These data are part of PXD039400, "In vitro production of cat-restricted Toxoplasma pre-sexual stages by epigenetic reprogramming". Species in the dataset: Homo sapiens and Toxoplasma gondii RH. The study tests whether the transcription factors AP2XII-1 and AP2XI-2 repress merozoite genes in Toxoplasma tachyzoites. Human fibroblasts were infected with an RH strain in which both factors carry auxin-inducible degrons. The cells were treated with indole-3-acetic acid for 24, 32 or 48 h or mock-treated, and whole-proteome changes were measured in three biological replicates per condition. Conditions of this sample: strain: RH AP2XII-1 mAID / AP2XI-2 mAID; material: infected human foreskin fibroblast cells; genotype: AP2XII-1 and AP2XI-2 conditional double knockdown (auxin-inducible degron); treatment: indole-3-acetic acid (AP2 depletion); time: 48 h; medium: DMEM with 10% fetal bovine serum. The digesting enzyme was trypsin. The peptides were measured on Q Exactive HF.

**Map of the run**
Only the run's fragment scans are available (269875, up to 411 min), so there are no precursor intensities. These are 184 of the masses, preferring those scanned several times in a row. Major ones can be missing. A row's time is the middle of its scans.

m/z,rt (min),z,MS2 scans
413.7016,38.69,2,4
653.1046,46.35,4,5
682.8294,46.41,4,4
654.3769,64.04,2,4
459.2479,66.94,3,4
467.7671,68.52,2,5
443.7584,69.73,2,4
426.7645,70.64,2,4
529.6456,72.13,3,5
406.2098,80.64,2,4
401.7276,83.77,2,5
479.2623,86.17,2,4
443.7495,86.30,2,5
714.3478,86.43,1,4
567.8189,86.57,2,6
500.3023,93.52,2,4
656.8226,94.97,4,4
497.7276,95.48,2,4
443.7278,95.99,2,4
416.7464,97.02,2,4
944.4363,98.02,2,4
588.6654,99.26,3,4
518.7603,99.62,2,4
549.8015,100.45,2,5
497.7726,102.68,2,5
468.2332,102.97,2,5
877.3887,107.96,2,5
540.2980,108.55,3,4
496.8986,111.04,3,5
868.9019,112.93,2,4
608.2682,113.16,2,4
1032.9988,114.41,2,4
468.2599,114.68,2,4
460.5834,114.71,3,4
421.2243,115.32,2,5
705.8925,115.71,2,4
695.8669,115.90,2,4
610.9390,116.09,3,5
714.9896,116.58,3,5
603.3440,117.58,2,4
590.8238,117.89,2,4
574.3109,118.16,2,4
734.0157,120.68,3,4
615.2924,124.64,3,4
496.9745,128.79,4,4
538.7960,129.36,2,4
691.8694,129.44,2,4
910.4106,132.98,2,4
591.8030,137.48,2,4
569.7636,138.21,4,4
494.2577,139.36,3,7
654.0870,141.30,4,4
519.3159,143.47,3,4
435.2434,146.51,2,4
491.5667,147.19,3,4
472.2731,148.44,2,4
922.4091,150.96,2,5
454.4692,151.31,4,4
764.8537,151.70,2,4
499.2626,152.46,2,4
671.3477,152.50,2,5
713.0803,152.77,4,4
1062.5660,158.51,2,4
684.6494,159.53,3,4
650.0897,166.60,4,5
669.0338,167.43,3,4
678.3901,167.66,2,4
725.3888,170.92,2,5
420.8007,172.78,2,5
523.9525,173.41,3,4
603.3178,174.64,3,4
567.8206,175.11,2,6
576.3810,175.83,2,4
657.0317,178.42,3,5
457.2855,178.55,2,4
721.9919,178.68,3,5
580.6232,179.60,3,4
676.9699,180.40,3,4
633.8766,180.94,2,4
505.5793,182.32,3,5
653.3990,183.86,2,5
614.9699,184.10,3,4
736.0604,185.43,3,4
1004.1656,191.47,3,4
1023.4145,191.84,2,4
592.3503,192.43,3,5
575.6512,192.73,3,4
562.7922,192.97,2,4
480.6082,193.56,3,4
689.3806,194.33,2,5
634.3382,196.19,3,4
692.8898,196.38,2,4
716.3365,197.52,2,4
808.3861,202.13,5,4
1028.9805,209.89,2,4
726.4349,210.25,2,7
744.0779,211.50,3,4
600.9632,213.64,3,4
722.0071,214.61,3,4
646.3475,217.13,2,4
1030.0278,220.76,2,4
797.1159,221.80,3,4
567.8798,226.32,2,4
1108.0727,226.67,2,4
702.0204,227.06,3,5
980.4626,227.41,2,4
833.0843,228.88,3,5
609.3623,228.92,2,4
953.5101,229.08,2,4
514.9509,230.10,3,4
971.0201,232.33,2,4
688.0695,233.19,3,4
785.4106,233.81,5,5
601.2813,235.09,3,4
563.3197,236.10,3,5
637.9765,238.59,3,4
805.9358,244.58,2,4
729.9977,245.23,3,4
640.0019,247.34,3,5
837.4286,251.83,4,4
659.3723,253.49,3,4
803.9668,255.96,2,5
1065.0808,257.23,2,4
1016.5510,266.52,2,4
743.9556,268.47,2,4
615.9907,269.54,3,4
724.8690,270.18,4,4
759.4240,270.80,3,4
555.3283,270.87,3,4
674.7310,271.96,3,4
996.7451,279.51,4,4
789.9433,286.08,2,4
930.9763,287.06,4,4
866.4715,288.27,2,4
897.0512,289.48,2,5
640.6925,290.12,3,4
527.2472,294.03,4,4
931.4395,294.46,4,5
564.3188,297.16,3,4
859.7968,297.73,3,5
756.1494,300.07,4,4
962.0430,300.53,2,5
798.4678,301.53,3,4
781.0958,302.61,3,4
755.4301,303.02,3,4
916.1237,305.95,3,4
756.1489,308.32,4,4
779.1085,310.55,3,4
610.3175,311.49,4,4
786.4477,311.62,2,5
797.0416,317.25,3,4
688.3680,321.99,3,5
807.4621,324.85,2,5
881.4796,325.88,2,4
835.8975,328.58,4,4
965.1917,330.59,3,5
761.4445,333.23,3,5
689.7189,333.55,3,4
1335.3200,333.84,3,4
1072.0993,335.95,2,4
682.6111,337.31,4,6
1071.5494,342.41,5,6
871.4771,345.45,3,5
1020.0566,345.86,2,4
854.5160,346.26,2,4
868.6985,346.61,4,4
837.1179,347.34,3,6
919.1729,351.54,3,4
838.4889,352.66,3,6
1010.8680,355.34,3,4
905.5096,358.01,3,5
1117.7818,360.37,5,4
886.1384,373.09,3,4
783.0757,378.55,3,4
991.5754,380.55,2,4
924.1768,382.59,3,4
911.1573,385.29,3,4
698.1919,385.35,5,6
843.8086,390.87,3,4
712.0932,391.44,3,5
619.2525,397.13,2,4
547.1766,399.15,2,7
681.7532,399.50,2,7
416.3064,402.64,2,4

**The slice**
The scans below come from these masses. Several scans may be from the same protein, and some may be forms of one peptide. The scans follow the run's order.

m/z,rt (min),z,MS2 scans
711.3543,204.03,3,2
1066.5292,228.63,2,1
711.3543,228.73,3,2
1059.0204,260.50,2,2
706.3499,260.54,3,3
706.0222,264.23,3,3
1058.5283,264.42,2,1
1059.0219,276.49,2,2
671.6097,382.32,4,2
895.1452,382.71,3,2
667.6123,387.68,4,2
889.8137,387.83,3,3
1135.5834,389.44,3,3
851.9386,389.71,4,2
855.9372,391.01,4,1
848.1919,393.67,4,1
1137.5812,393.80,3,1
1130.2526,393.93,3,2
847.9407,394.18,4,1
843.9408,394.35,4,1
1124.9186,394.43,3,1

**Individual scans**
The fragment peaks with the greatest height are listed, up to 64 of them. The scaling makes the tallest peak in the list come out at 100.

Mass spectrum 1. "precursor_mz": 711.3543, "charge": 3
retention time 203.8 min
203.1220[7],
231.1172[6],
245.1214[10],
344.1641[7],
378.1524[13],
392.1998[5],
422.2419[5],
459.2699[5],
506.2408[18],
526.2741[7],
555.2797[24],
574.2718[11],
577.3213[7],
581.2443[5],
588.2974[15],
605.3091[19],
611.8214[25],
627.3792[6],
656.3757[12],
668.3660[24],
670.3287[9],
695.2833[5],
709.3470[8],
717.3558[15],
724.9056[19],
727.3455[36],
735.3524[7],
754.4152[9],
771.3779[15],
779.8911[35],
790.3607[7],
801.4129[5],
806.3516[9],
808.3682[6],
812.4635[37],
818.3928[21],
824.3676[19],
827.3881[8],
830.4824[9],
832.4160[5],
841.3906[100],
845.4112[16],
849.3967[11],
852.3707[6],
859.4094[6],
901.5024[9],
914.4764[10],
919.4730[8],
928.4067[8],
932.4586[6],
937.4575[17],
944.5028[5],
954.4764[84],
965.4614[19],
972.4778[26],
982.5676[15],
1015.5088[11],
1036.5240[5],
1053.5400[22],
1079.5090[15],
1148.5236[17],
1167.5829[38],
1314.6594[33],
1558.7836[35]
Top candidate: MVM(ox)PVPFFNVINGGSHAGNK
Match confidence: moderate, 75%
Next best: M(ox)VMPVPFFNVINGGSHAGNK, very low, 20%
Localization is not certain.
From: Enolase 2 (ENO2, Q9BPL7, Toxoplasma gondii)
Assigned peaks, assuming the first:
526.2741 → y(5)
670.3287 → y(7)
727.3455 → y(8)
841.3906 → y(9)
954.4764 → y(10)
1053.5400 → y(11)
1167.5829 → y(12)
1314.6594 → y(13)
1558.7836 → y(15)
779.8911 → y(15)++
231.1172 → b(2)
378.1524 → b(3)
574.2718 → b(5)
818.3928 → b(7)
965.4614 → b(8)
1079.5090 → b(9)
709.3470 → y(8)-H2O
824.3676 → y(9)-NH3
937.4575 → y(10)-NH3
1036.5240 → y(11)-NH3
771.3779 → y(15)-NH3++
1015.5088 → b(9)-CH4SO
203.1220 → a(2)
344.1641 → int. VM(ox)P
392.1998 → int. PFF
506.2408 → int. PFFN
605.3091 → int. PFFNV

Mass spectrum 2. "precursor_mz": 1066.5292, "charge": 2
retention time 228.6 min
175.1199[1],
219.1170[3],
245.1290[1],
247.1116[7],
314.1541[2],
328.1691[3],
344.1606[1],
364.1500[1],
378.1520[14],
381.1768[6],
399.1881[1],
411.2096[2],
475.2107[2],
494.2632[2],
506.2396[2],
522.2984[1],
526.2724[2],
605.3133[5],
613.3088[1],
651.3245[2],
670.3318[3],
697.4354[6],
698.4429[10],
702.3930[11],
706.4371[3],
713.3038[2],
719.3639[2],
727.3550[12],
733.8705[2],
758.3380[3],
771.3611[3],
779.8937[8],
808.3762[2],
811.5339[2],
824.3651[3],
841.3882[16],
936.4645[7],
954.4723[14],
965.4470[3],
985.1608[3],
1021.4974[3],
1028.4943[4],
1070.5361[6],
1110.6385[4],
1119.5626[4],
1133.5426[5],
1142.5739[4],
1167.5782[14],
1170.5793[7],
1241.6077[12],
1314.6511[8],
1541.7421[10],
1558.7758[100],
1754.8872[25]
Top candidate: M(ox)VMPVPFFNVINGGSHAGNK
Match confidence: high, 90%
Next best: MVM(ox)PVPFFNVINGGSHAGNK, very low, 5%
Localization is not certain.
From: Enolase 2 (ENO2, Q9BPL7, Toxoplasma gondii)
Assigned peaks, assuming the first:
526.2724 → y(5)
613.3088 → y(6)
670.3318 → y(7)
727.3550 → y(8)
841.3882 → y(9)
954.4723 → y(10)
1167.5782 → y(12)
1314.6511 → y(13)
1558.7758 → y(15)
779.8937 → y(15)++
1754.8872 → y(17)
247.1116 → b(2)
378.1520 → b(3)
475.2107 → b(4)
965.4470 → b(8)
936.4645 → b(18)++
824.3651 → y(9)-NH3
1541.7421 → y(15)-NH3
314.1541 → b(3)-CH4SO
411.2096 → b(4)-CH4SO
219.1170 → a(2)
245.1290 → int. PF
328.1691 → int. VMP
506.2396 → int. PFFN

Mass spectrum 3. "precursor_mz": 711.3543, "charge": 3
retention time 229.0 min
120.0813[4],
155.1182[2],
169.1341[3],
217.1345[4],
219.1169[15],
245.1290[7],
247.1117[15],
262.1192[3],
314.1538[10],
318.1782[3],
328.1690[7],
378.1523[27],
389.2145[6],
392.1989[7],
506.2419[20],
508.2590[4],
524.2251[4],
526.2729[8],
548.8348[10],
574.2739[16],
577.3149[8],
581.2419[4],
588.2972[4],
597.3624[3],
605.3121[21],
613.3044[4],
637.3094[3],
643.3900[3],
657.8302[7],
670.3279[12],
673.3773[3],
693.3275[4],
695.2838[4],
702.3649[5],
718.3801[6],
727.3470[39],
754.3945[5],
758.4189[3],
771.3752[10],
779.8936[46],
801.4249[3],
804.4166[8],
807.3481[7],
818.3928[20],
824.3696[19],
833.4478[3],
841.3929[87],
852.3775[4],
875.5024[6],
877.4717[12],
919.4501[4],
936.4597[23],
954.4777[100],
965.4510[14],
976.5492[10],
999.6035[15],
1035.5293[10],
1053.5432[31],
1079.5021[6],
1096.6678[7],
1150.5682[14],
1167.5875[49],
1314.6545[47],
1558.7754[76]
Same neutral mass as scan 2, in a different charge state and at about the same time. Shared peaks include scan 2's y(7), y(8), y(9), y(10), y(12), y(13), y(15) and y(15)++.
Top candidate: M(ox)VMPVPFFNVINGGSHAGNK
Match confidence: very high, 98%
From: Enolase 2 (ENO2, Q9BPL7, Toxoplasma gondii)
Assigned peaks:
318.1782 → y(3)
389.2145 → y(4)
526.2729 → y(5)
613.3044 → y(6)
670.3279 → y(7)
727.3470 → y(8)
841.3929 → y(9)
954.4777 → y(10)
1053.5432 → y(11)
1167.5875 → y(12)
1314.6545 → y(13)
657.8302 → y(13)++
1558.7754 → y(15)
779.8936 → y(15)++
247.1117 → b(2)
378.1523 → b(3)
574.2739 → b(5)
818.3928 → b(7)
965.4510 → b(8)
1079.5021 → b(9)
936.4597 → b(18)++
824.3696 → y(9)-NH3
1035.5293 → y(11)-H2O
1150.5682 → y(12)-NH3
771.3752 → y(15)-NH3++
314.1538 → b(3)-CH4SO
754.3945 → b(7)-CH4SO
219.1169 → a(2)
217.1345 → int. PF-CO
245.1290 → int. PF
262.1192 → int. FN
328.1690 → int. VMP
392.1989 → int. PFF
506.2419 → int. PFFN
508.2590 → int. FFNV
605.3121 → int. PFFNV
702.3649 → int. PVPFFN
120.0813 → imm F

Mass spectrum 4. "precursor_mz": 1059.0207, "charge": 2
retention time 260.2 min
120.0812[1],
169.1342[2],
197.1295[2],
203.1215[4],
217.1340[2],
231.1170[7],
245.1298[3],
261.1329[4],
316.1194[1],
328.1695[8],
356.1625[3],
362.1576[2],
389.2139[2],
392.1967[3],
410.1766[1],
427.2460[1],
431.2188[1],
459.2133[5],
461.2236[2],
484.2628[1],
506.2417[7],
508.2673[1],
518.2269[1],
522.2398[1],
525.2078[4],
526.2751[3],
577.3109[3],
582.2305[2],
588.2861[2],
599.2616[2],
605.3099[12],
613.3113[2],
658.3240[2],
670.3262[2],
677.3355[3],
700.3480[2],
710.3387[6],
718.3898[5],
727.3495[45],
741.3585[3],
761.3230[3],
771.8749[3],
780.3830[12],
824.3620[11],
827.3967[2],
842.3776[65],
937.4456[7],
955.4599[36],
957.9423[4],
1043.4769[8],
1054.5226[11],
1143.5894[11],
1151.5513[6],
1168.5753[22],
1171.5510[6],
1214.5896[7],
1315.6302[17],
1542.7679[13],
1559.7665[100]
Relative to scan 3, this peptide measures about 15.01 Da lighter. Recurring here: scan 3's y(4), y(5), y(6), y(7) and y(8).
Top candidate: MVMPVPFFNVIN(deam)GGSHAGNK
Match confidence: very high, 99%
From: Enolase 2 (ENO2, Q9BPL7, Toxoplasma gondii)
Assigned peaks:
389.2139 → y(4)
526.2751 → y(5)
613.3113 → y(6)
670.3262 → y(7)
727.3495 → y(8)
842.3776 → y(9)
955.4599 → y(10)
1054.5226 → y(11)
1168.5753 → y(12)
1315.6302 → y(13)
658.3240 → y(13)++
1559.7665 → y(15)
780.3830 → y(15)++
231.1170 → b(2)
362.1576 → b(3)
459.2133 → b(4)
824.3620 → y(9)-H2O
937.4456 → y(10)-H2O
1151.5513 → y(12)-NH3
771.8749 → y(15)-NH3++
203.1215 → a(2)
431.2188 → a(4)
169.1342 → int. PV-CO
197.1295 → int. PV
217.1340 → int. PF-CO
245.1298 → int. PF
328.1695 → int. VMP
392.1967 → int. PFF
506.2417 → int. PFFN
605.3099 → int. PFFNV
718.3898 → int. PFFNVI
120.0812 → imm F

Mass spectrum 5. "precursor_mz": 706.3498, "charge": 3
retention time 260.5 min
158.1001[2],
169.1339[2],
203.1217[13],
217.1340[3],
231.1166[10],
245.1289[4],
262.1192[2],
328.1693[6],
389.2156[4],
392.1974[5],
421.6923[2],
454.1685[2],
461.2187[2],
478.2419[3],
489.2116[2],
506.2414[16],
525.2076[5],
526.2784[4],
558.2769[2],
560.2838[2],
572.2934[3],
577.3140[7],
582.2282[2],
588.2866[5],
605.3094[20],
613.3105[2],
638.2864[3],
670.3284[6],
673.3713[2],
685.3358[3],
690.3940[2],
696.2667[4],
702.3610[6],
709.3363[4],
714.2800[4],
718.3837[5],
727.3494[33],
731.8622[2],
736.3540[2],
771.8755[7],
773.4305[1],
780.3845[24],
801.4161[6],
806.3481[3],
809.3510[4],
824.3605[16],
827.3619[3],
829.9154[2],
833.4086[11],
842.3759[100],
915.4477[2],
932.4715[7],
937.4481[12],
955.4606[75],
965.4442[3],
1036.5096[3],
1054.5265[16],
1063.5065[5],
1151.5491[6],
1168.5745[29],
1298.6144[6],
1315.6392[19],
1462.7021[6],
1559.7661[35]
Same neutral mass as scan 4, at another charge and at about the same time. The peaks in common include that scan's y(8), y(9), y(10), y(11), y(12), y(13), y(15) and y(15)++.
Top candidate: MVMPVPFFNVIN(deam)GGSHAGNK
Match confidence: very high, 99%
From: Enolase 2 (ENO2, Q9BPL7, Toxoplasma gondii)
Assigned peaks:
389.2156 → y(4)
526.2784 → y(5)
613.3105 → y(6)
670.3284 → y(7)
727.3494 → y(8)
842.3759 → y(9)
421.6923 → y(9)++
955.4606 → y(10)
1054.5265 → y(11)
1168.5745 → y(12)
1315.6392 → y(13)
1462.7021 → y(14)
731.8622 → y(14)++
1559.7661 → y(15)
780.3845 → y(15)++
829.9154 → y(16)++
231.1166 → b(2)
558.2769 → b(5)
1063.5065 → b(9)
709.3363 → y(8)-H2O
824.3605 → y(9)-H2O
937.4481 → y(10)-H2O
1036.5096 → y(11)-H2O
1151.5491 → y(12)-NH3
1298.6144 → y(13)-NH3
771.8755 → y(15)-NH3++
203.1217 → a(2)
217.1340 → int. PF-CO
245.1289 → int. PF
262.1192 → int. FN
328.1693 → int. VMP
392.1974 → int. PFF
506.2414 → int. PFFN
605.3094 → int. PFFNV
702.3610 → int. PVPFFN

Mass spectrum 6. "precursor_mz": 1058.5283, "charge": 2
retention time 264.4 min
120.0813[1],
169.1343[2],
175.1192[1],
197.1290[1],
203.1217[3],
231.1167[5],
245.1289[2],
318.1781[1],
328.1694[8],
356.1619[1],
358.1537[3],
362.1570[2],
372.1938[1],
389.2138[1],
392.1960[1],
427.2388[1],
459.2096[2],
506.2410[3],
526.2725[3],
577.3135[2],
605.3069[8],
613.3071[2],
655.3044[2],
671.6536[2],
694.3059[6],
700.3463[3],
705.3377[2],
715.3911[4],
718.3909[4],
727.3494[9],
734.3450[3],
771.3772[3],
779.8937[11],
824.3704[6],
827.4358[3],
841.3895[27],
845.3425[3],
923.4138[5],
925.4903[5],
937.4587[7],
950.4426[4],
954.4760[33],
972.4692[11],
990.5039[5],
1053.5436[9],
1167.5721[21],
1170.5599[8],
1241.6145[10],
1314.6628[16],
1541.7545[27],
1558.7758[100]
Relative to scan 4, this peptide measures about 0.98 Da lighter. Recurring here: that scan's b(2), b(3), b(4), y(4), y(5), y(6) and y(8). Moved by the same mass: scan 4's y(9) to 841.3895, y(10) to 954.4760, y(11) to 1053.5436, y(13) to 1314.6628, y(15) to 1558.7758.
Top candidate: MVMPVPFFNVINGGSHAGNK
Match confidence: very high, 99%
From: Enolase 2 (ENO2, Q9BPL7, Toxoplasma gondii)
Assigned peaks:
318.1781 → y(3)
389.2138 → y(4)
526.2725 → y(5)
613.3071 → y(6)
727.3494 → y(8)
841.3895 → y(9)
954.4760 → y(10)
1053.5436 → y(11)
1314.6628 → y(13)
1558.7758 → y(15)
779.8937 → y(15)++
231.1167 → b(2)
362.1570 → b(3)
459.2096 → b(4)
824.3704 → y(9)-NH3
937.4587 → y(10)-NH3
1541.7545 → y(15)-NH3
771.3772 → y(15)-NH3++
203.1217 → a(2)
169.1343 → int. PV-CO
197.1290 → int. PV
245.1289 → int. PF
328.1694 → int. VMP
392.1960 → int. PFF
427.2388 → int. VMPV
506.2410 → int. PFFN
605.3069 → int. PFFNV
718.3909 → int. PFFNVI
120.0813 → imm F

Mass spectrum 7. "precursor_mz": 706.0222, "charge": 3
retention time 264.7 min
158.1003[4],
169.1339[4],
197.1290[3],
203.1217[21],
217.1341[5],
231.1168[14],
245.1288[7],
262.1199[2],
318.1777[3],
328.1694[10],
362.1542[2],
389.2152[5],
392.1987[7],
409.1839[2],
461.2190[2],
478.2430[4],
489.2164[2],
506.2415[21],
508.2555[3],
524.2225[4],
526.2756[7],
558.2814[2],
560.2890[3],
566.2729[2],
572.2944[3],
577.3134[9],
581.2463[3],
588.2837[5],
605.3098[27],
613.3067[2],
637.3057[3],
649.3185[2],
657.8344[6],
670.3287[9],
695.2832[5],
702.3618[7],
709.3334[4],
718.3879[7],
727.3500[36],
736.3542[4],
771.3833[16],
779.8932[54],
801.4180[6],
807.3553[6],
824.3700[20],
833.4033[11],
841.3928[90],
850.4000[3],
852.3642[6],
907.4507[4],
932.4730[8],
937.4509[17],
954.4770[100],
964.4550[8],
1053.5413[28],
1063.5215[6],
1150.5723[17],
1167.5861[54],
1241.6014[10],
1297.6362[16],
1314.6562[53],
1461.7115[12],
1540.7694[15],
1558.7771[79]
Same neutral mass as scan 6, at another charge and at about the same time. The peaks in common include that scan's y(6), y(8), y(9), y(10), y(11), y(13), y(15) and y(15)++.
Top candidate: MVMPVPFFNVINGGSHAGNK
Match confidence: very high, 99%
From: Enolase 2 (ENO2, Q9BPL7, Toxoplasma gondii)
Assigned peaks:
318.1777 → y(3)
389.2152 → y(4)
526.2756 → y(5)
613.3067 → y(6)
670.3287 → y(7)
727.3500 → y(8)
841.3928 → y(9)
954.4770 → y(10)
1053.5413 → y(11)
1167.5861 → y(12)
1314.6562 → y(13)
657.8344 → y(13)++
1558.7771 → y(15)
779.8932 → y(15)++
231.1168 → b(2)
362.1542 → b(3)
558.2814 → b(5)
1063.5215 → b(9)
709.3334 → y(8)-H2O
824.3700 → y(9)-NH3
937.4509 → y(10)-NH3
1150.5723 → y(12)-NH3
1297.6362 → y(13)-NH3
649.3185 → y(13)-NH3++
1540.7694 → y(15)-H2O
771.3833 → y(15)-NH3++
203.1217 → a(2)
169.1339 → int. PV-CO
197.1290 → int. PV
217.1341 → int. PF-CO
245.1288 → int. PF
262.1199 → int. FN
328.1694 → int. VMP
392.1987 → int. PFF
506.2415 → int. PFFN
508.2555 → int. FFNV
605.3098 → int. PFFNV
702.3618 → int. PVPFFN

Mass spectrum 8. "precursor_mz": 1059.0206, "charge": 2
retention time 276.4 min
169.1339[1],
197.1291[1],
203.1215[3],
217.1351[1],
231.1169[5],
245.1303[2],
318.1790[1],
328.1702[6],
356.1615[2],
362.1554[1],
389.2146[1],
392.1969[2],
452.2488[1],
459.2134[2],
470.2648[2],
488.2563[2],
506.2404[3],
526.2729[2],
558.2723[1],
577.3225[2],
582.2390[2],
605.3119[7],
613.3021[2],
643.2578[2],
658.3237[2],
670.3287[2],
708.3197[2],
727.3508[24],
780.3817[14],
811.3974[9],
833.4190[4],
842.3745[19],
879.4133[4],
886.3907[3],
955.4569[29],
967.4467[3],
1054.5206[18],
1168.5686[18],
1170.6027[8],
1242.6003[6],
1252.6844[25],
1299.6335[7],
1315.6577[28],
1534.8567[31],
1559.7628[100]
The same precursor as scan 4, but 16 min later. Recurring here: that scan's y(9), y(10), y(11), y(12), y(13), y(13)++, y(15) and y(15)++.
Top candidate: MVMPVPFFNVIN(deam)GGSHAGNK
Match confidence: very high, 99%
From: Enolase 2 (ENO2, Q9BPL7, Toxoplasma gondii)
Assigned peaks:
318.1790 → y(3)
389.2146 → y(4)
526.2729 → y(5)
613.3021 → y(6)
670.3287 → y(7)
727.3508 → y(8)
842.3745 → y(9)
955.4569 → y(10)
1054.5206 → y(11)
1168.5686 → y(12)
1315.6577 → y(13)
658.3237 → y(13)++
1559.7628 → y(15)
780.3817 → y(15)++
231.1169 → b(2)
362.1554 → b(3)
459.2134 → b(4)
558.2723 → b(5)
203.1215 → a(2)
169.1339 → int. PV-CO
197.1291 → int. PV
217.1351 → int. PF-CO
245.1303 → int. PF
328.1702 → int. VMP
392.1969 → int. PFF
506.2404 → int. PFFN
605.3119 → int. PFFNV

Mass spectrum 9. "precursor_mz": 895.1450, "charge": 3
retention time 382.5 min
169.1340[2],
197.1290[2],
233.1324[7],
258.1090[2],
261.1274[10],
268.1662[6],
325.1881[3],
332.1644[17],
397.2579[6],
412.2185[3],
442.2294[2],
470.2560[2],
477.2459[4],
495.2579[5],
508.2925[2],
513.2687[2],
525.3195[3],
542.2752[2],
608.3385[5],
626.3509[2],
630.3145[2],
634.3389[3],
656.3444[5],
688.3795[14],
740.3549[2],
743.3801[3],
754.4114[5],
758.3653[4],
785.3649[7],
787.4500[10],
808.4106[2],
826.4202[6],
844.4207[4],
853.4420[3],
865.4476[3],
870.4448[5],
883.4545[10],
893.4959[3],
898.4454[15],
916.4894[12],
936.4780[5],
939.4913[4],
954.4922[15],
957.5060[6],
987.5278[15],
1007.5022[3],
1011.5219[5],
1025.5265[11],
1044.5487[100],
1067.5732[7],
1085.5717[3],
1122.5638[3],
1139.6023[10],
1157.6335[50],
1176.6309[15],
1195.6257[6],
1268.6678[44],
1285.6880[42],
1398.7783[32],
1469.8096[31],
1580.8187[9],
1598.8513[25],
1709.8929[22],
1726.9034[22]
Top candidate: M(ox)IAPVGASTIQEAIQIGAEVYQHLK
Match confidence: very high, 99%
From: Enolase 2 (ENO2, Q9BPL7, Toxoplasma gondii)
Assigned peaks:
397.2579 → y(3)
525.3195 → y(4)
688.3795 → y(5)
787.4500 → y(6)
916.4894 → y(7)
987.5278 → y(8)
1044.5487 → y(9)
1157.6335 → y(10)
1285.6880 → y(11)
1398.7783 → y(12)
1469.8096 → y(13)
1598.8513 → y(14)
1726.9034 → y(15)
1176.6309 → y(22)++
261.1274 → b(2)
332.1644 → b(3)
656.3444 → b(7)
743.3801 → b(8)
844.4207 → b(9)
957.5060 → b(10)
1085.5717 → b(11)
508.2925 → y(4)-NH3
634.3389 → y(11)-H2O++
1580.8187 → y(14)-H2O
1709.8929 → y(15)-NH3
197.1290 → b(2)-CH4SO
268.1662 → b(3)-CH4SO
826.4202 → b(9)-H2O
939.4913 → b(10)-H2O
1067.5732 → b(11)-H2O
233.1324 → a(2)
258.1090 → int. QE
325.1881 → int. APVG
412.2185 → int. PVGAS
442.2294 → int. IQEA
513.2687 → int. PVGAST
542.2752 → int. YQHL

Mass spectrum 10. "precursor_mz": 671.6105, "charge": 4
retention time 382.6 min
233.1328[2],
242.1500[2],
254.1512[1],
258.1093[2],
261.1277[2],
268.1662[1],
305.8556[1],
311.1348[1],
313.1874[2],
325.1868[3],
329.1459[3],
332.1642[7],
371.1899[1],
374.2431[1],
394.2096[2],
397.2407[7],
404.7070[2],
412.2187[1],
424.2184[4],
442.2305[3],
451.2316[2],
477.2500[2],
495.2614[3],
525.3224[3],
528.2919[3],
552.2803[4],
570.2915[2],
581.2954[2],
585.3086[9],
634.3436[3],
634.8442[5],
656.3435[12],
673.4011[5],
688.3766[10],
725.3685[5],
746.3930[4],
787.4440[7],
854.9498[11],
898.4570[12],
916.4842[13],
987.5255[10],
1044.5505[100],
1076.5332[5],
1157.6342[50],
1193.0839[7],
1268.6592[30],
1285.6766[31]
The same neutral mass as scan 9, in a different charge state and at about the same time. Recurring here: scan 9's y(4), y(5), y(6), y(7), y(8), y(9), y(10) and y(11).
Top candidate: M(ox)IAPVGASTIQEAIQIGAEVYQHLK
Match confidence: very high, 99%
From: Enolase 2 (ENO2, Q9BPL7, Toxoplasma gondii)
Assigned peaks:
525.3224 → y(4)
688.3766 → y(5)
787.4440 → y(6)
916.4842 → y(7)
987.5255 → y(8)
1044.5505 → y(9)
1157.6342 → y(10)
1285.6766 → y(11)
261.1277 → b(2)
332.1642 → b(3)
528.2919 → b(5)
585.3086 → b(6)
656.3435 → b(7)
1268.6592 → y(11)-NH3
634.3436 → y(11)-H2O++
634.8442 → y(11)-NH3++
854.9498 → y(15)-H2O++
268.1662 → b(3)-CH4SO
725.3685 → b(8)-H2O
233.1328 → a(2)
242.1500 → int. IQ
254.1512 → int. PVG
258.1093 → int. QE
311.1348 → int. QEA-H2O
313.1874 → int. AIQ
325.1868 → int. APVG
329.1459 → int. QEA
371.1899 → int. IQE
412.2187 → int. PVGAS
442.2305 → int. IQEA

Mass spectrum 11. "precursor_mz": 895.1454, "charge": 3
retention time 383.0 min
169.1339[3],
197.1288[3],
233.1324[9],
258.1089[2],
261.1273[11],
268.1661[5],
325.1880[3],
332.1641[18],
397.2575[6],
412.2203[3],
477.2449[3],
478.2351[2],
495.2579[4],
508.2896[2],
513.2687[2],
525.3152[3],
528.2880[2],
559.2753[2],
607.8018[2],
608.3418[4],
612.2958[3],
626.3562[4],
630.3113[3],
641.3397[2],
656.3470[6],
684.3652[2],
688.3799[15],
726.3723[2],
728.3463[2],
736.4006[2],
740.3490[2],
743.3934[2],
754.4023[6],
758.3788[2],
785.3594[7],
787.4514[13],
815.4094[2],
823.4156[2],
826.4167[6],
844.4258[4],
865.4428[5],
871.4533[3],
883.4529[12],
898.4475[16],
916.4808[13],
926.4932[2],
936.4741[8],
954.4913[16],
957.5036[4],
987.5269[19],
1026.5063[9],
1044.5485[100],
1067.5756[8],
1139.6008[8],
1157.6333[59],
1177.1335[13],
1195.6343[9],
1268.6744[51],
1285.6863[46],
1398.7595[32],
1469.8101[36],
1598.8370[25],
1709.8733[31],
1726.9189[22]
Same precursor as scan 9. Shared peaks include scan 9's y(8), y(9), y(10), y(11), y(12), y(13), y(14) and y(15).
Top candidate: M(ox)IAPVGASTIQEAIQIGAEVYQHLK
Match confidence: very high, 99%
From: Enolase 2 (ENO2, Q9BPL7, Toxoplasma gondii)
Assigned peaks:
397.2575 → y(3)
525.3152 → y(4)
688.3799 → y(5)
787.4514 → y(6)
916.4808 → y(7)
987.5269 → y(8)
1044.5485 → y(9)
1157.6333 → y(10)
1285.6863 → y(11)
1398.7595 → y(12)
1469.8101 → y(13)
1598.8370 → y(14)
1726.9189 → y(15)
1268.6744 → y(24)++
261.1273 → b(2)
332.1641 → b(3)
528.2880 → b(5)
656.3470 → b(7)
844.4258 → b(9)
957.5036 → b(10)
508.2896 → y(4)-NH3
1709.8733 → y(15)-NH3
197.1288 → b(2)-CH4SO
268.1661 → b(3)-CH4SO
826.4167 → b(9)-H2O
1067.5756 → b(11)-H2O
233.1324 → a(2)
258.1089 → int. QE
325.1880 → int. APVG
412.2203 → int. PVGAS
513.2687 → int. PVGAST

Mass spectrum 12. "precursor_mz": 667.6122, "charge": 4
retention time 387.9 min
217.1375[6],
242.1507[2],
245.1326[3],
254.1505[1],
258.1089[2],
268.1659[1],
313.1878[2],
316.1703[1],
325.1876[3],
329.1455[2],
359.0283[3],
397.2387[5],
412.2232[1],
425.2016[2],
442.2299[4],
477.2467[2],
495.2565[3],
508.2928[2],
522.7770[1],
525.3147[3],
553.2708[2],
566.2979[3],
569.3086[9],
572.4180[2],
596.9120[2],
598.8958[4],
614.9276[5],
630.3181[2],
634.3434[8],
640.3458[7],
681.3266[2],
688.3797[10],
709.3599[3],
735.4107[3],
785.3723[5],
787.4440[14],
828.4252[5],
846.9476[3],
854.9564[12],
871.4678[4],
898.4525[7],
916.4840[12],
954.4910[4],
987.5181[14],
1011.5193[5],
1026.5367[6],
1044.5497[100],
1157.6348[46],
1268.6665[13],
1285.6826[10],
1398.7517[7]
Compared with scan 10, this peptide measures about 15.99 Da lighter. Recurring here: scan 10's y(4), y(5), y(6), y(7), y(8), y(9), y(10) and y(11). Shifted by that mass: that scan's b(2) to 245.1326, b(3) to 316.1703, b(6) to 569.3086, b(7) to 640.3458.
Top candidate: MIAPVGASTIQEAIQIGAEVYQHLK
Match confidence: very high, 99%
From: Enolase 2 (ENO2, Q9BPL7, Toxoplasma gondii)
Assigned peaks:
525.3147 → y(4)
688.3797 → y(5)
787.4440 → y(6)
916.4840 → y(7)
987.5181 → y(8)
1044.5497 → y(9)
522.7770 → y(9)++
1157.6348 → y(10)
1285.6826 → y(11)
1398.7517 → y(12)
735.4107 → y(13)++
245.1326 → b(2)
316.1703 → b(3)
569.3086 → b(6)
640.3458 → b(7)
828.4252 → b(9)
508.2928 → y(4)-NH3
1026.5367 → y(9)-H2O
1268.6665 → y(11)-NH3
634.3434 → y(11)-H2O++
854.9564 → y(15)-H2O++
709.3599 → b(8)-H2O
217.1375 → a(2)
242.1507 → int. IQ
254.1505 → int. PVG
258.1089 → int. QE
268.1659 → int. APV
313.1878 → int. AIQ
325.1876 → int. APVG
329.1455 → int. QEA
442.2299 → int. IQEA

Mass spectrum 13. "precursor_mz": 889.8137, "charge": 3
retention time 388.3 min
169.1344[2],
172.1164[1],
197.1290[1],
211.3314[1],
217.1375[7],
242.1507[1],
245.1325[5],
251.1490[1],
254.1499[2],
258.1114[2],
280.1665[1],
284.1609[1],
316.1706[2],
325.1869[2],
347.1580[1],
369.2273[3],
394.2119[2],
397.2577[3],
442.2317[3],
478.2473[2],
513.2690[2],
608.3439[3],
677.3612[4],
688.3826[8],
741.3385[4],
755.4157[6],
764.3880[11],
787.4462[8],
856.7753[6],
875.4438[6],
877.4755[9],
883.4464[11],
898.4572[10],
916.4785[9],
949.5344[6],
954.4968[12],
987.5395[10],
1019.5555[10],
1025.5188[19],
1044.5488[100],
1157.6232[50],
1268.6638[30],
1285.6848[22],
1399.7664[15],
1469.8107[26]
The same neutral mass as scan 12, in a different charge state and at about the same time. Shared peaks include scan 12's b(3), y(5), y(6), y(7), y(8), y(9), y(10) and y(11).
Top candidate: MIAPVGASTIQEAIQIGAEVYQHLK
Match confidence: high, 90%
From: Enolase 2 (ENO2, Q9BPL7, Toxoplasma gondii)
Assigned peaks:
397.2577 → y(3)
688.3826 → y(5)
787.4462 → y(6)
916.4785 → y(7)
987.5395 → y(8)
1044.5488 → y(9)
1157.6232 → y(10)
1285.6848 → y(11)
1469.8107 → y(13)
245.1325 → b(2)
316.1706 → b(3)
1268.6638 → y(11)-NH3
217.1375 → a(2)
169.1344 → int. PV-CO
197.1290 → int. PV
242.1507 → int. IQ
251.1490 → int. HL
254.1499 → int. PVG
258.1114 → int. QE
325.1869 → int. APVG
442.2317 → int. IQEA
513.2690 → int. PVGAST

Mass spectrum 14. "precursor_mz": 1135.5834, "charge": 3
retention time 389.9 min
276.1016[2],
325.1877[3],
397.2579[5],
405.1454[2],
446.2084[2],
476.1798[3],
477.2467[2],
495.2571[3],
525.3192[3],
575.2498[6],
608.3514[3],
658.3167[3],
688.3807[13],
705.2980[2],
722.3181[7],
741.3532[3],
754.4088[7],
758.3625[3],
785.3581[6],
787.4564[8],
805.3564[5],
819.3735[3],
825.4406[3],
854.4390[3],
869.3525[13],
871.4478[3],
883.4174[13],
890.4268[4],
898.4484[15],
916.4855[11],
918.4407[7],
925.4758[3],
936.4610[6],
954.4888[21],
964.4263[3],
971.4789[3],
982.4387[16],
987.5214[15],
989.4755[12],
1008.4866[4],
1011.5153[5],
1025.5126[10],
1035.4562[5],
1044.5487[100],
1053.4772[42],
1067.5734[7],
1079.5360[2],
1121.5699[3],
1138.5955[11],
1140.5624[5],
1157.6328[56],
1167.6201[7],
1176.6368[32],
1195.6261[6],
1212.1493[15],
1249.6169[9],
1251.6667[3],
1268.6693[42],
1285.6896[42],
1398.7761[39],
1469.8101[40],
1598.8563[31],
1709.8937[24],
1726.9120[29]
Compared with scan 11, the neutral mass is about 721.31 Da heavier. Shared peaks include scan 11's y(8), y(9), y(10), y(11), y(12), y(13), y(14) and y(15). Shifted by that mass: that scan's b(2) to 982.4387 (b(8) here), b(3) to 1053.4772 (b(9) here).
Top candidate: VAM(ox)QEFM(ox)IAPVGASTIQEAIQIGAEVYQHLK
Match confidence: very high, 99%
From: Enolase 2 (ENO2, Q9BPL7, Toxoplasma gondii)
Assigned peaks:
397.2579 → y(3)
525.3192 → y(4)
688.3807 → y(5)
787.4564 → y(6)
916.4855 → y(7)
987.5214 → y(8)
1044.5487 → y(9)
1157.6328 → y(10)
1285.6896 → y(11)
1398.7761 → y(12)
1469.8101 → y(13)
1598.8563 → y(14)
1726.9120 → y(15)
1176.6368 → y(22)++
1212.1493 → y(23)++
446.2084 → b(4)
575.2498 → b(5)
722.3181 → b(6)
869.3525 → b(7)
982.4387 → b(8)
1053.4772 → b(9)
1709.8937 → y(15)-NH3
1167.6201 → y(22)-H2O++
658.3167 → b(6)-CH4SO
705.2980 → b(6)-NH3
805.3564 → b(7)-CH4SO
918.4407 → b(8)-CH4SO
964.4263 → b(8)-H2O
989.4755 → b(9)-CH4SO
1035.4562 → b(9)-H2O
276.1016 → int. M(ox)Q
325.1877 → int. APVG
405.1454 → int. M(ox)QE
476.1798 → int. AM(ox)QE

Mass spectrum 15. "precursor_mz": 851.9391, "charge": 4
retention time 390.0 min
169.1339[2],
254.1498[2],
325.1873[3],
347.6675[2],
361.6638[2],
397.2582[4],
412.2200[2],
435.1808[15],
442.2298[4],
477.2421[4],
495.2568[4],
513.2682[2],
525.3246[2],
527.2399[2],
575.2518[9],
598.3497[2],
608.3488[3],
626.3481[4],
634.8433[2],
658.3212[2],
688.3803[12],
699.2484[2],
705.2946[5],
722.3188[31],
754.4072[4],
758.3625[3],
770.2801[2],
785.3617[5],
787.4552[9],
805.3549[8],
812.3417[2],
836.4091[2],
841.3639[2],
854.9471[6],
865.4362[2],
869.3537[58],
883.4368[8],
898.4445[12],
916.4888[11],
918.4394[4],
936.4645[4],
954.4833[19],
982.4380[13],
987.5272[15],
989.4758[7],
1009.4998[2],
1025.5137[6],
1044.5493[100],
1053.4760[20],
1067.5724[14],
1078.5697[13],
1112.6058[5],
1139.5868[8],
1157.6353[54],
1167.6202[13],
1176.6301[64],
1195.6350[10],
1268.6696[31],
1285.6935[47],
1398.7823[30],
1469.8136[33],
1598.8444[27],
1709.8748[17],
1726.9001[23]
Same neutral mass as scan 14, in a different charge state and at about the same time. The peaks in common include scan 14's y(9), y(10), y(11), y(12), y(13), y(14), y(15) and y(22)++.
Top candidate: VAM(ox)QEFM(ox)IAPVGASTIQEAIQIGAEVYQHLK
Match confidence: very high, 99%
From: Enolase 2 (ENO2, Q9BPL7, Toxoplasma gondii)
Assigned peaks:
397.2582 → y(3)
688.3803 → y(5)
787.4552 → y(6)
916.4888 → y(7)
987.5272 → y(8)
1044.5493 → y(9)
1157.6353 → y(10)
1285.6935 → y(11)
1398.7823 → y(12)
1469.8136 → y(13)
1598.8444 → y(14)
1726.9001 → y(15)
1078.5697 → y(20)++
1176.6301 → y(22)++
575.2518 → b(5)
722.3188 → b(6)
869.3537 → b(7)
982.4380 → b(8)
1053.4760 → b(9)
634.8433 → y(11)-NH3++
1709.8748 → y(15)-NH3
854.9471 → y(15)-H2O++
1167.6202 → y(22)-H2O++
254.1498 → b(3)-CH4SO
658.3212 → b(6)-CH4SO
705.2946 → b(6)-NH3
805.3549 → b(7)-CH4SO
918.4394 → b(8)-CH4SO
989.4758 → b(9)-CH4SO
841.3639 → a(7)
325.1873 → int. APVG
412.2200 → int. PVGAS
442.2298 → int. IQEA
513.2682 → int. PVGAST

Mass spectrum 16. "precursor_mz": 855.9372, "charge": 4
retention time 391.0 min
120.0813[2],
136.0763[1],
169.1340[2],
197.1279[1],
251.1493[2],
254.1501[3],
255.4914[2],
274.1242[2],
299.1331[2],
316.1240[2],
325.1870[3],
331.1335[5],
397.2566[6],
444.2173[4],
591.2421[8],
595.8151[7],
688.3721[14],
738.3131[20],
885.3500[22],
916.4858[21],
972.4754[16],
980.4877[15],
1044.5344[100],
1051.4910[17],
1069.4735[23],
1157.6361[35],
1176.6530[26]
Top candidate: VAM(diox)QEFM(ox)IAPVGASTIQEAIQIGAEVYQHLK
Match confidence: very low, 35%
From: Enolase 2 (ENO2, Q9BPL7, Toxoplasma gondii), if the peptide is right
Assigned peaks:
397.2566 → y(3)
688.3721 → y(5)
916.4858 → y(7)
1044.5344 → y(9)
1157.6361 → y(10)
1176.6530 → y(22)++
591.2421 → b(5)
738.3131 → b(6)
885.3500 → b(7)
1069.4735 → b(9)
169.1340 → int. PV-CO
197.1279 → int. PV
251.1493 → int. HL
254.1501 → int. PVG
325.1870 → int. APVG
120.0813 → imm F
136.0763 → imm Y

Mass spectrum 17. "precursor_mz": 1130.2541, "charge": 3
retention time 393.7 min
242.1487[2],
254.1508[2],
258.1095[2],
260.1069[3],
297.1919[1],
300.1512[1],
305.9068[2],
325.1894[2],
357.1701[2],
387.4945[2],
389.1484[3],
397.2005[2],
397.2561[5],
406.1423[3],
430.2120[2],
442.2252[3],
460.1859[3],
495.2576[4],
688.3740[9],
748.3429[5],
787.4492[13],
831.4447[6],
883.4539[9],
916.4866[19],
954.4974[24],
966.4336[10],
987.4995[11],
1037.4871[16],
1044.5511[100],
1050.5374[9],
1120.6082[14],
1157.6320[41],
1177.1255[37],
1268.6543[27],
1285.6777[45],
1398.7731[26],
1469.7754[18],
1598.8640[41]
Compared with scan 15, the neutral mass is about 15.99 Da lighter. Shared peaks include scan 15's y(5), y(6), y(7), y(9), y(10), y(11), y(12) and y(14). Shifted by that mass: that scan's b(8) to 966.4336, b(9) to 1037.4871.
Top candidate: VAMQEFM(ox)IAPVGASTIQEAIQIGAEVYQHLK
Match confidence: high, 85%
Next best: VAM(ox)QEFMIAPVGASTIQEAIQIGAEVYQHLK, very low, 5%
Localization is not certain.
From: Enolase 2 (ENO2, Q9BPL7, Toxoplasma gondii)
Assigned peaks, assuming the first:
397.2561 → y(3)
688.3740 → y(5)
787.4492 → y(6)
916.4866 → y(7)
1044.5511 → y(9)
1157.6320 → y(10)
1285.6777 → y(11)
1398.7731 → y(12)
1598.8640 → y(14)
430.2120 → b(4)
966.4336 → b(8)
1037.4871 → b(9)
1268.6543 → y(11)-NH3
242.1487 → int. IQ
254.1508 → int. PVG
258.1095 → int. QE
260.1069 → int. MQ
325.1894 → int. APVG
389.1484 → int. MQE
460.1859 → int. AMQE

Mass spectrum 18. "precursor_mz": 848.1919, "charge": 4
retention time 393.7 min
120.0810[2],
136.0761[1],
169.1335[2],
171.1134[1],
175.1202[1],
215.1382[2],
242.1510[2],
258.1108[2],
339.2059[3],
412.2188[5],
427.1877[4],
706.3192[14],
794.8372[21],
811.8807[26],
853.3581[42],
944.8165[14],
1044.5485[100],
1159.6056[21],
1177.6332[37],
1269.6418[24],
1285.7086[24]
Top candidate: VAMQEFM(ox)IAPVGASTIQEAIQIGAEVYQHLK via the M+1 peak
Match confidence: very low, 35%
Next best: VAM(ox)QEFMIAPVGASTIQEAIQIGAEVYQHLK via the M+1 peak, very low, 20%
Localization is not certain.
From: Enolase 2 (ENO2, Q9BPL7, Toxoplasma gondii), if the peptide is right
Assigned peaks, assuming the first:
1044.5485 → y(9)
1285.7086 → y(11)
171.1134 → b(2)
706.3192 → b(6)
853.3581 → b(7)
215.1382 → int. TI
242.1510 → int. IQ
258.1108 → int. QE
412.2188 → int. PVGAS
120.0810 → imm F
136.0761 → imm Y

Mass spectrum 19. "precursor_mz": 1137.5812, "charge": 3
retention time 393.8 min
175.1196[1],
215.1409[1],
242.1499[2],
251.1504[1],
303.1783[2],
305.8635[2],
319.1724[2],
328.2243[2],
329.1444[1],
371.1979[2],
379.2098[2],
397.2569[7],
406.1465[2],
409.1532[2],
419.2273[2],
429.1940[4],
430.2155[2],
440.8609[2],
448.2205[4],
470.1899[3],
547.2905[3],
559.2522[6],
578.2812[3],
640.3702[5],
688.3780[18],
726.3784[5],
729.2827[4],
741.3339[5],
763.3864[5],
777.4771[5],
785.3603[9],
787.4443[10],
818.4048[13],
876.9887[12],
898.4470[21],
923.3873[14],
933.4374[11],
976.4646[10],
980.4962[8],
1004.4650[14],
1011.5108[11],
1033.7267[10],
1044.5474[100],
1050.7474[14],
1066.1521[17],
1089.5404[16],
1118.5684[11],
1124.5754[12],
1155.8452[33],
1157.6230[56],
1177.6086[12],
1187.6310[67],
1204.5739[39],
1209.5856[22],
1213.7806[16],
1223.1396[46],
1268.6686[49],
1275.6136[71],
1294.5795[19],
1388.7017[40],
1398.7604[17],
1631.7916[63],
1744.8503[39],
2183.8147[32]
Top candidate: VAMQEFM(ox)IAPVGASTIQEAIQIGAEVYQHLK with a sodium ion in place of a proton (+21.982 Da) (unlocalised)
Match confidence: low, 40%
From: Enolase 2 (ENO2, Q9BPL7, Toxoplasma gondii), if the peptide is right
Assigned peaks:
397.2569 → y(3)
688.3780 → y(5)
787.4443 → y(6)
1044.5474 → y(9)
1157.6230 → y(10)
1398.7604 → y(12)
1089.5404 → y(20)++
1187.6310 → y(22)++
1223.1396 → y(23)++
430.2155 → b(4)
559.2522 → b(5)
1268.6686 → y(11)-NH3
242.1499 → int. IGA
379.2098 → int. QHL

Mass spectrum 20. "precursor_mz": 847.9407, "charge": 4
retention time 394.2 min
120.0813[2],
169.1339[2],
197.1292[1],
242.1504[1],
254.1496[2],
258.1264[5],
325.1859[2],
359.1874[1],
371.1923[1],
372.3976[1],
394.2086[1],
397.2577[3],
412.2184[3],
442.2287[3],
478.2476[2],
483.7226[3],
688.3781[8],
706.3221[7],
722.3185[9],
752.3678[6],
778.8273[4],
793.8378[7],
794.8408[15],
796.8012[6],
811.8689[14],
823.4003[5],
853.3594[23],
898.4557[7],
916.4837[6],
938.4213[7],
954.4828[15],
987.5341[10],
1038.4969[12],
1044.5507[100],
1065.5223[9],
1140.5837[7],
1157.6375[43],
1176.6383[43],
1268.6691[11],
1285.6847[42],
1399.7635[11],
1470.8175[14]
Same neutral mass as scan 17, in a different charge state. A modification may sit on another residue here, which would move the fragments between the two sites. Recurring here: scan 17's y(3), y(5), y(7), y(9), y(10) and y(11).
Top candidate: VAM(ox)QEFMIAPVGASTIQEAIQIGAEVYQHLK
Match confidence: low, 60%
Next best: VAMQEFM(ox)IAPVGASTIQEAIQIGAEVYQHLK, very low, 25%
Localization is not certain.
From: Enolase 2 (ENO2, Q9BPL7, Toxoplasma gondii)
Assigned peaks, assuming the first:
397.2577 → y(3)
688.3781 → y(5)
916.4837 → y(7)
987.5341 → y(8)
1044.5507 → y(9)
1157.6375 → y(10)
1285.6847 → y(11)
1176.6383 → y(22)++
1268.6691 → y(24)++
722.3185 → b(6)
853.3594 → b(7)
1140.5837 → y(10)-NH3
254.1496 → b(3)-CH4SO
169.1339 → int. PV-CO
197.1292 → int. PV
242.1504 → int. IQ
325.1859 → int. APVG
371.1923 → int. IQE
412.2184 → int. PVGAS
442.2287 → int. IQEA
120.0813 → imm F

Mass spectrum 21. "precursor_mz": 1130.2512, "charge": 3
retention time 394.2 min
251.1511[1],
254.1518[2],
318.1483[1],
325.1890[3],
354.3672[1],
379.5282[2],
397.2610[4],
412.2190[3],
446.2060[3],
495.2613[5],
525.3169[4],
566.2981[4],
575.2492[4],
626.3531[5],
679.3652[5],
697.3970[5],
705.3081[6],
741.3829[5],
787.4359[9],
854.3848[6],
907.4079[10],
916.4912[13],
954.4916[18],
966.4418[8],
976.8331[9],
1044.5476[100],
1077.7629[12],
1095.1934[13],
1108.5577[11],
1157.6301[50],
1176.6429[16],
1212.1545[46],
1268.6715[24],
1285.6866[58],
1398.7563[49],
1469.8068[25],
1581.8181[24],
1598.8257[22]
The same precursor as scan 17. A modification may sit on another residue here, which would move the fragments between the two sites. The peaks in common include that scan's b(8), y(3), y(6), y(7), y(9), y(10), y(11) and y(12).
Top candidate: VAM(ox)QEFMIAPVGASTIQEAIQIGAEVYQHLK
Match confidence: very high, 99%
From: Enolase 2 (ENO2, Q9BPL7, Toxoplasma gondii)
Assigned peaks:
397.2610 → y(3)
525.3169 → y(4)
787.4359 → y(6)
916.4912 → y(7)
1044.5476 → y(9)
1157.6301 → y(10)
1285.6866 → y(11)
1398.7563 → y(12)
1469.8068 → y(13)
1598.8257 → y(14)
1176.6429 → y(22)++
1212.1545 → y(23)++
1268.6715 → y(24)++
318.1483 → b(3)
446.2060 → b(4)
575.2492 → b(5)
966.4418 → b(8)
1581.8181 → y(14)-NH3
254.1518 → b(3)-CH4SO
251.1511 → int. HL
325.1890 → int. APVG
412.2190 → int. PVGAS

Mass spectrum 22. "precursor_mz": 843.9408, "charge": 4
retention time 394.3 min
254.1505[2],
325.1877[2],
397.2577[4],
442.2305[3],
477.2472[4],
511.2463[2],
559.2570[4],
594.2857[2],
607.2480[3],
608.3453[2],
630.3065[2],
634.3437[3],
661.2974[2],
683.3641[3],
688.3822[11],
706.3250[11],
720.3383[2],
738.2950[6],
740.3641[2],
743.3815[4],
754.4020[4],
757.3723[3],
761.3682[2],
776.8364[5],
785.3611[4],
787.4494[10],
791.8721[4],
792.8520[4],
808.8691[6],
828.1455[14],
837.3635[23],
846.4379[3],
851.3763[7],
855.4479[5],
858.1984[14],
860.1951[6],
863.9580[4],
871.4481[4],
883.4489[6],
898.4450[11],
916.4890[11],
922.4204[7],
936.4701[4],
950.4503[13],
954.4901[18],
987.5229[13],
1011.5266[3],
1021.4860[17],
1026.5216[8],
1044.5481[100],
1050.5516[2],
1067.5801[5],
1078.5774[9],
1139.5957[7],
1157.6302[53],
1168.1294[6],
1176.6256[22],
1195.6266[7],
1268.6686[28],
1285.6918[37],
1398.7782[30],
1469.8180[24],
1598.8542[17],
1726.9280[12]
Relative to scan 21, the neutral mass is about 16.00 Da lighter. Recurring here: that scan's y(7), y(9), y(10), y(11), y(12), y(13), y(14) and y(22)++. Shifted by that mass: that scan's b(5) to 559.2570, b(8) to 950.4503.
Top candidate: VAMQEFMIAPVGASTIQEAIQIGAEVYQHLK
Match confidence: very high, 99%
From: Enolase 2 (ENO2, Q9BPL7, Toxoplasma gondii)
Assigned peaks:
397.2577 → y(3)
688.3822 → y(5)
787.4494 → y(6)
916.4890 → y(7)
987.5229 → y(8)
1044.5481 → y(9)
1157.6302 → y(10)
1285.6918 → y(11)
1398.7782 → y(12)
1469.8180 → y(13)
1598.8542 → y(14)
1726.9280 → y(15)
863.9580 → y(15)++
1078.5774 → y(20)++
1176.6256 → y(22)++
559.2570 → b(5)
706.3250 → b(6)
837.3635 → b(7)
950.4503 → b(8)
1021.4860 → b(9)
1026.5216 → y(9)-H2O
634.3437 → y(11)-H2O++
855.4479 → y(15)-NH3++
1168.1294 → y(22)-NH3++
254.1505 → int. PVG
325.1877 → int. APVG
442.2305 → int. IQEA

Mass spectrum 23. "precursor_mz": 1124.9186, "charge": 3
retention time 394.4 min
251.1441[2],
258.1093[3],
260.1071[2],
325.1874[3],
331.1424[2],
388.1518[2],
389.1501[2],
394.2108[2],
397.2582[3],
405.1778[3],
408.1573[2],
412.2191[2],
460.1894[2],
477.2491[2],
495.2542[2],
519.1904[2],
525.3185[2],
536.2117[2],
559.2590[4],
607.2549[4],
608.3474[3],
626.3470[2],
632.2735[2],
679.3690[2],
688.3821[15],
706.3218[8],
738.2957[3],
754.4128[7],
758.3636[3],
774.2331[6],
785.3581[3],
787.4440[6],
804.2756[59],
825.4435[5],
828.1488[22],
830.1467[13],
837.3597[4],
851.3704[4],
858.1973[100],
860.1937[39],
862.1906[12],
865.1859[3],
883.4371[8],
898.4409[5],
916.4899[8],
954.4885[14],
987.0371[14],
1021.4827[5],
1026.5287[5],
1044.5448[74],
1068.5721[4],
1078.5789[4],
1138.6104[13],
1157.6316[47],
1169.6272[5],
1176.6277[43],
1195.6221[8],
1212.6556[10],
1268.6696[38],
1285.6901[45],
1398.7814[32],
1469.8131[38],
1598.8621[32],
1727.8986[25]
Same neutral mass as scan 22, in a different charge state and at about the same time. Recurring here: that scan's y(9), y(10), y(11), y(12), y(13), y(14), y(20)++ and y(22)++.
Top candidate: VAMQEFMIAPVGASTIQEAIQIGAEVYQHLK
Match confidence: very high, 99%
From: Enolase 2 (ENO2, Q9BPL7, Toxoplasma gondii)
Assigned peaks:
397.2582 → y(3)
525.3185 → y(4)
688.3821 → y(5)
787.4440 → y(6)
916.4899 → y(7)
1044.5448 → y(9)
1157.6316 → y(10)
1285.6901 → y(11)
1398.7814 → y(12)
1469.8131 → y(13)
1598.8621 → y(14)
1078.5789 → y(20)++
1176.6277 → y(22)++
1268.6696 → y(24)++
559.2590 → b(5)
706.3218 → b(6)
837.3597 → b(7)
1021.4827 → b(9)
1026.5287 → y(9)-H2O
258.1093 → int. QE
260.1071 → int. MQ
325.1874 → int. APVG
331.1424 → int. AMQ
389.1501 → int. MQE
405.1778 → int. QEF
408.1573 → int. EFM
412.2191 → int. PVGAS
460.1894 → int. AMQE

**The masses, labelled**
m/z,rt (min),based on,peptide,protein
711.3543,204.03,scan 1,MVM(ox)PVPFFNVINGGSHAGNK (site uncertain),ENO2
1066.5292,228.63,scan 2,M(ox)VMPVPFFNVINGGSHAGNK (site uncertain),ENO2
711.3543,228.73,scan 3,M(ox)VMPVPFFNVINGGSHAGNK,ENO2
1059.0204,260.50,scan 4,MVMPVPFFNVIN(deam)GGSHAGNK,ENO2
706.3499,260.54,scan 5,MVMPVPFFNVIN(deam)GGSHAGNK,ENO2
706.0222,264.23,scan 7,MVMPVPFFNVINGGSHAGNK,ENO2
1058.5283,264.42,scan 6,MVMPVPFFNVINGGSHAGNK,ENO2
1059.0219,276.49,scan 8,MVMPVPFFNVIN(deam)GGSHAGNK,ENO2
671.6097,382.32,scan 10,M(ox)IAPVGASTIQEAIQIGAEVYQHLK,ENO2
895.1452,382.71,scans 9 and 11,M(ox)IAPVGASTIQEAIQIGAEVYQHLK,ENO2
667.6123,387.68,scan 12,MIAPVGASTIQEAIQIGAEVYQHLK,ENO2
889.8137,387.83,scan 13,MIAPVGASTIQEAIQIGAEVYQHLK,ENO2
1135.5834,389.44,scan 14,VAM(ox)QEFM(ox)IAPVGASTIQEAIQIGAEVYQHLK,ENO2
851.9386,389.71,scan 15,VAM(ox)QEFM(ox)IAPVGASTIQEAIQIGAEVYQHLK,ENO2
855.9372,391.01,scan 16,VAM(diox)QEFM(ox)IAPVGASTIQEAIQIGAEVYQHLK (only a guess),"ENO2, if the peptide is right"
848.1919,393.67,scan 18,VAMQEFM(ox)IAPVGASTIQEAIQIGAEVYQHLK via the M+1 peak (only a guess),"ENO2, if the peptide is right"
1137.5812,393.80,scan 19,VAMQEFM(ox)IAPVGASTIQEAIQIGAEVYQHLK + a sodium ion in place of a proton (+21.982 Da) (site open) (only a guess),"ENO2, if the peptide is right"
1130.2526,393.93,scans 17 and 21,VAM(ox)QEFMIAPVGASTIQEAIQIGAEVYQHLK,ENO2
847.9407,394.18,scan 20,VAM(ox)QEFMIAPVGASTIQEAIQIGAEVYQHLK (site uncertain),ENO2
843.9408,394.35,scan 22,VAMQEFMIAPVGASTIQEAIQIGAEVYQHLK,ENO2
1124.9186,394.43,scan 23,VAMQEFMIAPVGASTIQEAIQIGAEVYQHLK,ENO2

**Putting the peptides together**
- Scans 1, 2, 3, 4, 5, 6, 7, 8, 9, 10, 11, 12, 13, 14, 15, 17, 20, 21, 22 and 23: 3 peptides of Enolase 2 (ENO2, Q9BPL7, Toxoplasma gondii). These scans cover residues 150-200 of its 444 residues. Scans 16, 18 and 19 may belong here too.